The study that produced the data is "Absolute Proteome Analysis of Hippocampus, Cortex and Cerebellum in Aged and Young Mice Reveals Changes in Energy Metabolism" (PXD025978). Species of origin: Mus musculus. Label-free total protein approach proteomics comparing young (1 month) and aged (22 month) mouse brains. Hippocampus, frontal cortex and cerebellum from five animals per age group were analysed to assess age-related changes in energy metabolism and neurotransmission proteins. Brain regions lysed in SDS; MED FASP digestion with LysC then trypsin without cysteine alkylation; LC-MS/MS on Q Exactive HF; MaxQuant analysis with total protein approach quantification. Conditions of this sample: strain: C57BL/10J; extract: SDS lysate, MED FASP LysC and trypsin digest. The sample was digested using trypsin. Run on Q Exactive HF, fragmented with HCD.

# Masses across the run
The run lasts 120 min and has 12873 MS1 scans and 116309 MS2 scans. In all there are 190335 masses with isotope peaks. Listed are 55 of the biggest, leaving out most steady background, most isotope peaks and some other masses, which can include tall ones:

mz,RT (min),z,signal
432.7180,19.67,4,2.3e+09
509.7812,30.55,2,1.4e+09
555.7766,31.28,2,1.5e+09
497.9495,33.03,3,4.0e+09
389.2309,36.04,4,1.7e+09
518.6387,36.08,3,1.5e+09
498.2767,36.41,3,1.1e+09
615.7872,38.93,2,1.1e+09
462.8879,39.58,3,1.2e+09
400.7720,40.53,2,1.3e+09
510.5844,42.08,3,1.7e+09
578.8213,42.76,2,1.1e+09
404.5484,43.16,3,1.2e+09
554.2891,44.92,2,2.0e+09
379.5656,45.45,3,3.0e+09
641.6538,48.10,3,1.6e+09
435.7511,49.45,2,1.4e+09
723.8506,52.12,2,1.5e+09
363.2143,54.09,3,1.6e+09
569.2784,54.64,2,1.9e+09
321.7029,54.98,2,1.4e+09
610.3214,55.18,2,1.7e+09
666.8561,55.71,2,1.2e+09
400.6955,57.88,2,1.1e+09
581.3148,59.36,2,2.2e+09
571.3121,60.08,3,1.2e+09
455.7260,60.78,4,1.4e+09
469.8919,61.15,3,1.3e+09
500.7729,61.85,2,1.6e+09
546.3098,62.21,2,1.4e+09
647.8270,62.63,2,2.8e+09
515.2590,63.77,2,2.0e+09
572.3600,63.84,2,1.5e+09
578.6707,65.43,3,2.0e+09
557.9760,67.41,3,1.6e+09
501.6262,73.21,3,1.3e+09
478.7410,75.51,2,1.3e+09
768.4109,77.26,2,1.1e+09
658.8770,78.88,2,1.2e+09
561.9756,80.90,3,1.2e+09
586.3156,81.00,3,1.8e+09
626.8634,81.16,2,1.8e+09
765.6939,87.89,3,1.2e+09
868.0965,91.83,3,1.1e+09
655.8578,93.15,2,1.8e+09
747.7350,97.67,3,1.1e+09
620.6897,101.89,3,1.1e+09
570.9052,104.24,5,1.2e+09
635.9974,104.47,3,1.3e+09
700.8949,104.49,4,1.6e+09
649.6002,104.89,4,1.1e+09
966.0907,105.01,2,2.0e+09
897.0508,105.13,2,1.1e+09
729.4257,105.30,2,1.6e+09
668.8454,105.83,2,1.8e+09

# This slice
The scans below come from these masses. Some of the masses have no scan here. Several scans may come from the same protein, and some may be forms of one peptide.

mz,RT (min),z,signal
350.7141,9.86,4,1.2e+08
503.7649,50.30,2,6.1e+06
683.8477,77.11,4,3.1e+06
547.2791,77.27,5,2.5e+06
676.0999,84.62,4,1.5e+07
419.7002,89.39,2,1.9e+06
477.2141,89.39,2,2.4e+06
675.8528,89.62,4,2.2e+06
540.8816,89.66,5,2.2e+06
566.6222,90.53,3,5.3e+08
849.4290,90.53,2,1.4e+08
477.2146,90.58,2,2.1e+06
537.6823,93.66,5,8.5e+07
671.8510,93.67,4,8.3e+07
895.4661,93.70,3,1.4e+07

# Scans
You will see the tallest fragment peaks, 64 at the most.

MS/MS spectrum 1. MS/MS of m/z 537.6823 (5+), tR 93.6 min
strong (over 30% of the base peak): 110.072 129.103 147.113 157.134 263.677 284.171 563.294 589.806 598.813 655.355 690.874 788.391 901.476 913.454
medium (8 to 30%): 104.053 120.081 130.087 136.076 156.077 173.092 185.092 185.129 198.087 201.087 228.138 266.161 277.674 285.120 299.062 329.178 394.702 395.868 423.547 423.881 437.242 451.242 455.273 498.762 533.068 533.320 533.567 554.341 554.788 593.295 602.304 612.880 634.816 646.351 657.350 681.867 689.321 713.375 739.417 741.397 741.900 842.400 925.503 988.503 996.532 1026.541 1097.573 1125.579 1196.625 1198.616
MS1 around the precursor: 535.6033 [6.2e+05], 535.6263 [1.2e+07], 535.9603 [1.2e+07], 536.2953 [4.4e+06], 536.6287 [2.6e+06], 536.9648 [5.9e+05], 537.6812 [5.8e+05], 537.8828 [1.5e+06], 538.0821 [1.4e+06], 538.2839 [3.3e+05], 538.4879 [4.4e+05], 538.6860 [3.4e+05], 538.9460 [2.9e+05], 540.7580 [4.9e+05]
Putative peptide: VQRAVCMLSNTTAIAEAWARLDHK - 99%
From: Tubulin alpha-1A chain (Tuba1a, P68369) (or a close relative)
Labelled peaks: y1 147.113, y2 284.171, y6 739.417, y7 925.503, y8 996.532, y9 1125.579, y9++ 563.294, y10 1196.625, y10++ 598.813, y11++ 655.355, y11+++ 437.242, y12++ 690.874, y13++ 741.397, b4 455.273, b5 554.341, b5++ 277.674, b6 657.350, b6++ 329.178, b7 788.391, b7++ 394.702, b8 901.476, b8++ 451.242, b9 988.503, b11++ 602.304, y1-H2O 129.103, y1-NH3 130.087, y2-H2O 266.161, y10-H2O++ 589.806, y11-H2O++ 646.351, y12-H2O++ 681.867, b11-H2O++ 593.295, int(AI-CO) 157.134, int(TA) 173.092, int(AI) 185.129, int(AE) 201.087, imm(M) 104.053, imm(H) 110.072, y13++ 13C 741.900

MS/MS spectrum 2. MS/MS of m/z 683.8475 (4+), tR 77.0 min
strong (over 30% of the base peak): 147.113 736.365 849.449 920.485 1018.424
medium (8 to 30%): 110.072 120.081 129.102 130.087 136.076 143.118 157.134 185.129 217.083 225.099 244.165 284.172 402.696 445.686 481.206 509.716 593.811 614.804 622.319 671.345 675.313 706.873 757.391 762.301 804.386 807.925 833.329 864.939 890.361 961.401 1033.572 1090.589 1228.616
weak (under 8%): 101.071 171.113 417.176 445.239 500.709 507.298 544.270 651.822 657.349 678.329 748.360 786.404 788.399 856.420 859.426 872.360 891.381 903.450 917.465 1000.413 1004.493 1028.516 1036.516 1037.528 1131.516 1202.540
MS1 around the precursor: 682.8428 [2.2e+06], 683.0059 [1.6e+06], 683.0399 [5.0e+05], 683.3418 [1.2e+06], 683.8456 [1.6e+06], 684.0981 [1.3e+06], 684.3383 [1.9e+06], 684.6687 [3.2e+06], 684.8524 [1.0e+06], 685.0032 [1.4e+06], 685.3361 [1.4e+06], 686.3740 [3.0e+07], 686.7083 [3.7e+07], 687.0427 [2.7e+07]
Relative to scan 1, the neutral mass is about 47.99 Da heavier. The peaks in common include that scan's b6, y1 and y2.
Putative peptide: VQRAVCM(+15.99)LSNTTAIAEAW(+31.99)ARLDHK - 75% or none of these - 25%
From: Tubulin alpha-1A chain (Tuba1a, P68369) (or a close relative), if the peptide is right
Labelled peaks: y1 147.113, y2 284.172, y8 1028.516, y10 1228.616, y10++ 614.804, y11++ 671.345, y12++ 706.873, y13++ 757.391, y14++ 807.925, y15++ 864.939, b6 657.349, b7 804.386, b7++ 402.696, b8 917.465, b9 1004.493, b15++ 788.399, y1-H2O 129.102, y1-NH3 130.087, y15-NH3++ 856.420, b12-H2O++ 651.822, imm(Q) 101.071, imm(H) 110.072

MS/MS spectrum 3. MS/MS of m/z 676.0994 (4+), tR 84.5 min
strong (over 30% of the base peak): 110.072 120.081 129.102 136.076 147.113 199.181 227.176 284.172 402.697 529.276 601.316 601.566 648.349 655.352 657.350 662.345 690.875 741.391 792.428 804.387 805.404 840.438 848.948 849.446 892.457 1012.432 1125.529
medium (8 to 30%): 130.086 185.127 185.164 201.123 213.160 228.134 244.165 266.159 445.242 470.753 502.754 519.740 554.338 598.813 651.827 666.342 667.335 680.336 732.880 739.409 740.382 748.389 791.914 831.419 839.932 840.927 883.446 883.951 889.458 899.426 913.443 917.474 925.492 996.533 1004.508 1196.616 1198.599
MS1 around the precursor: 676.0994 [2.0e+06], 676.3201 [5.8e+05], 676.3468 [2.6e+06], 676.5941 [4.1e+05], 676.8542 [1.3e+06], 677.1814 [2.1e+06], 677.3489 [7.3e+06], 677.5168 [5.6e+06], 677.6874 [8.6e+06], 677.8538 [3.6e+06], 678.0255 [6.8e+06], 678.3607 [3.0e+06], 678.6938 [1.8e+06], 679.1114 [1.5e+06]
Putative peptide: VQRAVCM(+15.99)LSNTTAIAEAWARLDHK with an M+1 precursor - 99%
From: Tubulin alpha-1A chain (Tuba1a, P68369) (or a close relative)
Labelled peaks: y1 147.113, y2 284.172, y6 739.409, y7 925.492, y8 996.533, y10 1196.616, y10++ 598.813, y11++ 655.352, y12++ 690.875, y13++ 741.391, y14++ 791.914, y15++ 848.948, y16++ 892.457, b2 228.134, b5 554.338, b6 657.350, b7 804.387, b7++ 402.697, b8 917.474, b9 1004.508, b9++ 502.754, y1-H2O 129.102, y1-NH3 130.086, y2-H2O 266.159, y13-NH3++ 732.880, y15-H2O++ 839.932, y15-NH3++ 840.438, y16-H2O++ 883.446, y16-NH3++ 883.951, b7-CH4SO 740.382, b12-H2O++ 651.827, int(AI) 185.127, int(LS) 201.123, imm(H) 110.072, y15++ 13C 849.446

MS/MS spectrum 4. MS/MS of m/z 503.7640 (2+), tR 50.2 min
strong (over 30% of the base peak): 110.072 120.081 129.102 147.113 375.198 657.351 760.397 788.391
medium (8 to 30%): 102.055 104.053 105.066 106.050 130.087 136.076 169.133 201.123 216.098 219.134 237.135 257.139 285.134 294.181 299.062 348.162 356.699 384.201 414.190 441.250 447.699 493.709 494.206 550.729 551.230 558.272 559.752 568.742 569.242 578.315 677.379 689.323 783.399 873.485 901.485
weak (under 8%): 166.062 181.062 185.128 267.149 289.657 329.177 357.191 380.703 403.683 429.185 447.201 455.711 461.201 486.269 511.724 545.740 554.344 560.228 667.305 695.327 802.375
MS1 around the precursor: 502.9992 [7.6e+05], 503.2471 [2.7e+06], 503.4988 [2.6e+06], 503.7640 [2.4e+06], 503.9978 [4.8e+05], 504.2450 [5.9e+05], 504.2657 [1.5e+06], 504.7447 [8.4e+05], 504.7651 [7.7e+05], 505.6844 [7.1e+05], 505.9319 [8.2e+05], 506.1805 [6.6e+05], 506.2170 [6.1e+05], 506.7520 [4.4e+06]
Compared with scan 1, the neutral mass is about 1677.86 Da lighter. Recurring here: that scan's b5, b6, b6++, b7 and b8.
Putative peptide: VQRAVCMLS - 95%
From: Tubulin alpha-1A chain (Tuba1a, P68369) (or a close relative)
Labelled peaks: y1 106.050, y2 219.134, b5 554.344, b6 657.351, b6++ 329.177, b7 788.391, b8 901.485, y2-H2O 201.123, a7 760.397, a8 873.485, imm(M) 104.053

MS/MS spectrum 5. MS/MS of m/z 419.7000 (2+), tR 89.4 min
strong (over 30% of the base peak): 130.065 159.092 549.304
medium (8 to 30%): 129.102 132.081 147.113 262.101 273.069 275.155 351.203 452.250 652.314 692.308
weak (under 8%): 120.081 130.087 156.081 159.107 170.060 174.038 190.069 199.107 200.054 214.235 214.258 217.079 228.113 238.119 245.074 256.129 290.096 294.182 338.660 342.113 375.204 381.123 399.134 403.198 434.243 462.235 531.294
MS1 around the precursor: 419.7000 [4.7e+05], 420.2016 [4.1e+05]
Putative peptide: WCPTGFK - 99%
From: Tubulin alpha-1A chain (Tuba1a, P68369) (or a close relative)
Labelled peaks: y1 147.113, y2 294.182, y3 351.203, y4 452.250, y5 549.304, y5++ 275.155, y6 652.314, b2 290.096, y1-H2O 129.102, y1-NH3 130.087, y4-H2O 434.243, y5-H2O 531.294, a2 262.101, int(PT) 199.107, int(PTG-H2O) 238.119, int(PTG) 256.129, int(PTGF) 403.198, imm(F) 120.081, imm(W) 159.092

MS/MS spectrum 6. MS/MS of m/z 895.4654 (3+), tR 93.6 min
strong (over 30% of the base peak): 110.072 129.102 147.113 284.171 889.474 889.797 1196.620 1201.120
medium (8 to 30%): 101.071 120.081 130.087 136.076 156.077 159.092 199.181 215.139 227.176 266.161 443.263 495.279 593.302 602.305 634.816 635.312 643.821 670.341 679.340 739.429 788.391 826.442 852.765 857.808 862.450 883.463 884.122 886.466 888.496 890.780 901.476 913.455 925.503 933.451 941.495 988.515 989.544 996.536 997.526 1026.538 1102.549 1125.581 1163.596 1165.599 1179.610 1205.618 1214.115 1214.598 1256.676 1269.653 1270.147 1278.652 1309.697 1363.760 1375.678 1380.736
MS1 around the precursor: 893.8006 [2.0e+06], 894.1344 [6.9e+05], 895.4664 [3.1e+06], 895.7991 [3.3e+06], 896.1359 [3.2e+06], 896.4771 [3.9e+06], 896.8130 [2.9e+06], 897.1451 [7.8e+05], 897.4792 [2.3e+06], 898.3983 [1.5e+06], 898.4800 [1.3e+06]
The same neutral mass as scan 1, in a different charge state and at about the same time. Recurring here: scan 1's b11++, y1, y2, y6, y7, y8, y9 and y10.
Putative peptide: VQRAVCMLSNTTAIAEAWARLDHK - 99%
From: Tubulin alpha-1A chain (Tuba1a, P68369) (or a close relative)
Labelled peaks: y1 147.113, y2 284.171, y6 739.429, y7 925.503, y8 996.536, y9 1125.581, y10 1196.620, y11 1309.697, y12 1380.736, b7 788.391, b8 901.476, b9 988.515, b10 1102.549, b11++ 602.305, b13 1375.678, b22++ 1201.120, b23++ 1269.653, y1-H2O 129.102, y1-NH3 130.087, y2-H2O 266.161, y10-NH3 1179.610, b8-H2O 883.463, b11-H2O++ 593.302, b12-H2O++ 643.821, b13-H2O++ 679.340, parent-H2O+++ 889.474, parent-NH3+++ 889.797, imm(Q) 101.071, imm(H) 110.072, imm(W) 159.092, b23++ 13C 1270.147

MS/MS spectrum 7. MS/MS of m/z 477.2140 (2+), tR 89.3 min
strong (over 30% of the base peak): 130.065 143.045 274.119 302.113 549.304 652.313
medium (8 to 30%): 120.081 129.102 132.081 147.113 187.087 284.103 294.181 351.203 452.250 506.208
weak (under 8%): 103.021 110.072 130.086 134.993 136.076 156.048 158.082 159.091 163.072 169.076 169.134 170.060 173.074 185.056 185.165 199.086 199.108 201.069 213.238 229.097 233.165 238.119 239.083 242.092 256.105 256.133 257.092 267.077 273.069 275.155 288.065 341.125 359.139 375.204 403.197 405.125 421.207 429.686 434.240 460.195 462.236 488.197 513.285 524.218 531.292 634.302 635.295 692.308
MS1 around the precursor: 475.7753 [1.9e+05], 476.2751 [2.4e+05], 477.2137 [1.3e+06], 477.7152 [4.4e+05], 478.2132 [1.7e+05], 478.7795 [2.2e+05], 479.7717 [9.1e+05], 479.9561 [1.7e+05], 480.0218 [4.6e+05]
Against scan 5, the neutral mass is about 115.03 Da heavier. The two peak together, so the shorter may have broken off the longer in the ion source. Recurring here: scan 5's y1, y2, y3, y4, y5, y5++ and y6. Shifted by that mass: that scan's b2 to 405.125 (b3 here).
Putative peptide: DWCPTGFK - 99%
From: Tubulin alpha-1A chain (Tuba1a, P68369) (or a close relative)
Labelled peaks: y1 147.113, y2 294.181, y3 351.203, y4 452.250, y5 549.304, y5++ 275.155, y6 652.313, b2 302.113, b3 405.125, y1-H2O 129.102, y1-NH3 130.086, y4-H2O 434.240, y5-H2O 531.292, y6-H2O 634.302, b2-H2O 284.103, a2 274.119, int(CP-CO) 173.074, int(PT) 199.108, int(CP) 201.069, int(CPTG) 359.139, int(PTGF) 403.197, int(WCPT) 488.197, imm(F) 120.081, imm(W) 159.091

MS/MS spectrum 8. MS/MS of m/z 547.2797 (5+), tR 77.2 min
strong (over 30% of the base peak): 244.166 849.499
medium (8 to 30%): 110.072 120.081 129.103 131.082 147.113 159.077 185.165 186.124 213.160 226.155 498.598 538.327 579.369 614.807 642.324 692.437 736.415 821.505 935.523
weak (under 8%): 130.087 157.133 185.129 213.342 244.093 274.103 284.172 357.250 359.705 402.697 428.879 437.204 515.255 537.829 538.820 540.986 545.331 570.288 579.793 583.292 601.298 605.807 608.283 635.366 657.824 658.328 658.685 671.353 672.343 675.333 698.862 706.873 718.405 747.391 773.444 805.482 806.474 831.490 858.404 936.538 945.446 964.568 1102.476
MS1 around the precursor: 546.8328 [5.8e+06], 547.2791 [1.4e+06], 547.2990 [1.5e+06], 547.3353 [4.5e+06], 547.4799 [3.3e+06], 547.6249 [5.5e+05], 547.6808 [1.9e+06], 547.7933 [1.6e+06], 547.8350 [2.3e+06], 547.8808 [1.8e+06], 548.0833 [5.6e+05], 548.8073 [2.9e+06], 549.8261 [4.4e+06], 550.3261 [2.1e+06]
Putative peptide: VQRAVCM(+15.99)LSNTTAIAEAW(+31.99)ARLDHK - 35% or none of these - 65%
From: Tubulin alpha-1A chain (Tuba1a, P68369) (or a close relative), if the peptide is right
Labelled peaks: y1 147.113, y2 284.172, y10++ 614.807, y11++ 671.353, y12++ 706.873, b7++ 402.697, y1-H2O 129.103, y1-NH3 130.087, y9-H2O++ 570.288, y10-H2O++ 605.807, b11-H2O++ 601.298, imm(H) 110.072

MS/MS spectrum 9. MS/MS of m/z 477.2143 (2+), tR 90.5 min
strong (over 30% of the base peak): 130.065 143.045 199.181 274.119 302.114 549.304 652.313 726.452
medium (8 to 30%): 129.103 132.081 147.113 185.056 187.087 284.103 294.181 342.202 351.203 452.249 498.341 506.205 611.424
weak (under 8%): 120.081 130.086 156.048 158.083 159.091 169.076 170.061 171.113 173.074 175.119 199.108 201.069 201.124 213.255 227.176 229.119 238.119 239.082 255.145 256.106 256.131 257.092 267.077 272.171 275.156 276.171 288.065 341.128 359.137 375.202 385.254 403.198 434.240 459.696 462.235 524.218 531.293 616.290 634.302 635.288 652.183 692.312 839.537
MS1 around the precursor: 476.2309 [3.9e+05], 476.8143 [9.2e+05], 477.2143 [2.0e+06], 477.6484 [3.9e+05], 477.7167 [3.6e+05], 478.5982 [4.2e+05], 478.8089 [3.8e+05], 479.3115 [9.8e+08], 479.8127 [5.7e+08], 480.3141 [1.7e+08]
Same precursor as scan 7. The peaks in common include scan 7's b2, y1, y2, y3, y4, y5, y5++ and y6.
Putative peptide: DWCPTGFK - 99%
From: Tubulin alpha-1A chain (Tuba1a, P68369) (or a close relative)
Labelled peaks: y1 147.113, y2 294.181, y3 351.203, y4 452.249, y5 549.304, y5++ 275.156, y6 652.313, b2 302.114, y1-H2O 129.103, y1-NH3 130.086, y2-H2O 276.171, y4-H2O 434.240, y5-H2O 531.293, y6-H2O 634.302, y6-NH3 635.288, b2-H2O 284.103, a2 274.119, int(PT-CO) 171.113, int(CP-CO) 173.074, int(PT) 199.108, int(CP) 201.069, int(PTG-H2O) 238.119, int(PTG) 256.131, int(CPTG) 359.137, int(PTGF) 403.198, imm(F) 120.081, imm(W) 159.091

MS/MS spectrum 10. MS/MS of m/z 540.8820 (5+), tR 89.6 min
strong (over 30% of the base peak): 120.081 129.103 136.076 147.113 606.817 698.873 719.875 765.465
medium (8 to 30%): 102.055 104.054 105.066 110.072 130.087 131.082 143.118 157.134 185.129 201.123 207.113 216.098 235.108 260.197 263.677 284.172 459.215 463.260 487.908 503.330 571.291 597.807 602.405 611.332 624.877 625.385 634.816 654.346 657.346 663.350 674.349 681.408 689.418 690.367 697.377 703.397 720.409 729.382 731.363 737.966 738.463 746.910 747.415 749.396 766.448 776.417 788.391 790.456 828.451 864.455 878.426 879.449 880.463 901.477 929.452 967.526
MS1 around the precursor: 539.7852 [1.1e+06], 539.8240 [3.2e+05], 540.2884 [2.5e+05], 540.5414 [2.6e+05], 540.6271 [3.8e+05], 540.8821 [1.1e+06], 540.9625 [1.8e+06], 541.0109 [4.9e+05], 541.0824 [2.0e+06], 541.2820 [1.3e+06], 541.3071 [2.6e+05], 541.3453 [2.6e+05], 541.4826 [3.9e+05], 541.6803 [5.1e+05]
Relative to scan 1, the neutral mass is about 16.00 Da heavier. Recurring here: that scan's b6, b7, b8, y1 and y2. Moved by the same mass, divided by the ion's charge: scan 1's y9++ to 571.291, y10++ to 606.817, y11++ to 663.350, y12++ to 698.873, y13++ to 749.396.
Putative peptide: VQRAVCMLSNTTAIAEAW(+15.99)ARLDHK - 90%
From: Tubulin alpha-1A chain (Tuba1a, P68369) (or a close relative)
Labelled peaks: y1 147.113, y2 284.172, y9++ 571.291, y10++ 606.817, y11++ 663.350, y12++ 698.873, y13++ 749.396, b6 657.346, b7 788.391, b8 901.477, y1-H2O 129.103, y1-NH3 130.087, y10-H2O++ 597.807, y11-H2O++ 654.346, imm(E) 102.055, imm(M) 104.054, imm(H) 110.072

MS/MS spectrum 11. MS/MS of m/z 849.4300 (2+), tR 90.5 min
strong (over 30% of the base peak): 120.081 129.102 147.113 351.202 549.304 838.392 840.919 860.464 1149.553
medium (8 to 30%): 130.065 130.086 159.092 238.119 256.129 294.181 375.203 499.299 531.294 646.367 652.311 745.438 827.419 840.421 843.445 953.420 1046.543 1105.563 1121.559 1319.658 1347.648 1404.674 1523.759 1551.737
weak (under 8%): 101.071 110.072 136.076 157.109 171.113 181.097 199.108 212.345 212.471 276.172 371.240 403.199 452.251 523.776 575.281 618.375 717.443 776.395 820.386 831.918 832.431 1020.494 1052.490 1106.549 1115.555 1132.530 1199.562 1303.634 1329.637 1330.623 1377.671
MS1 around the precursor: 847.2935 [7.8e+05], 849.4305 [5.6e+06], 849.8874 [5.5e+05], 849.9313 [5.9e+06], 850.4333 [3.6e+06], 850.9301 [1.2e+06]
Relative to scan 9, this peptide measures about 744.43 Da heavier. The peaks in common include scan 9's y1, y2, y3, y4, y5 and y6. Shifted by that mass: that scan's b2 to 1046.543 (b8 here).
Putative peptide: RTIQFVDWCPTGFK - 99%
From: Tubulin alpha-1A chain (Tuba1a, P68369) (or a close relative)
Labelled peaks: y1 147.113, y2 294.181, y3 351.202, y4 452.251, y5 549.304, y6 652.311, y7 838.392, y8 953.420, y9 1052.490, y10 1199.562, b3 371.240, b4 499.299, b5 646.367, b6 745.438, b7 860.464, b8 1046.543, b8++ 523.776, b9 1149.553, b9++ 575.281, b11 1347.648, b12 1404.674, b13 1551.737, y1-H2O 129.102, y1-NH3 130.086, y2-H2O 276.172, y5-H2O 531.294, y7-H2O 820.386, b7-NH3 843.445, b9-NH3 1132.530, b11-H2O 1329.637, b11-NH3 1330.623, a5 618.375, a6 717.443, a9 1121.559, a11 1319.658, parent-H2O++ 840.421, parent-NH3++ 840.919, int(PT-CO) 171.113, int(PT-H2O) 181.097, int(PT) 199.108, int(PTG-H2O) 238.119, int(PTG) 256.129, int(QFV) 375.203, int(PTGF) 403.199, imm(Q) 101.071, imm(F) 120.081, imm(W) 159.092

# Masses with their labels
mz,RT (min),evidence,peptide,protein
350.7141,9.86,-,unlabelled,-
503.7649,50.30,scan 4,VQRAVCMLS,Tuba1a (or a close relative)
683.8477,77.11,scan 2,VQRAVCM(+15.99)LSNTTAIAEAW(+31.99)ARLDHK (uncertain),"Tuba1a (or a close relative), if the peptide is right"
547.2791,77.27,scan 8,VQRAVCM(+15.99)LSNTTAIAEAW(+31.99)ARLDHK (only a guess),"Tuba1a (or a close relative), if the peptide is right"
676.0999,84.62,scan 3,VQRAVCM(+15.99)LSNTTAIAEAWARLDHK with an M+1 precursor,Tuba1a (or a close relative)
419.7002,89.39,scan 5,WCPTGFK,Tuba1a (or a close relative)
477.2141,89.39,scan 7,DWCPTGFK,Tuba1a (or a close relative)
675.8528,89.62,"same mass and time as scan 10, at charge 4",VQRAVCMLSNTTAIAEAW(+15.99)ARLDHK,Tuba1a (or a close relative)
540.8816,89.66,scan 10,VQRAVCMLSNTTAIAEAW(+15.99)ARLDHK,Tuba1a (or a close relative)
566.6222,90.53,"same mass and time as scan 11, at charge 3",RTIQFVDWCPTGFK,Tuba1a (or a close relative)
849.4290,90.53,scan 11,RTIQFVDWCPTGFK,Tuba1a (or a close relative)
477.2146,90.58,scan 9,DWCPTGFK,Tuba1a (or a close relative)
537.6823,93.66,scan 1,VQRAVCMLSNTTAIAEAWARLDHK,Tuba1a (or a close relative)
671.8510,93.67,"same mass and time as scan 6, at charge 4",VQRAVCMLSNTTAIAEAWARLDHK,Tuba1a (or a close relative)
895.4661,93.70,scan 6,VQRAVCMLSNTTAIAEAWARLDHK,Tuba1a (or a close relative)

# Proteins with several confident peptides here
- Scans 1, 3, 4, 5, 6, 7, 9, 10 and 11: 5 peptides of Tubulin alpha-1A chain (Tuba1a, P68369). These scans cover residues 339-352 and 371-394 of its 451 residues. Each could also come from a close relative. Scans 2 and 8 may belong here too.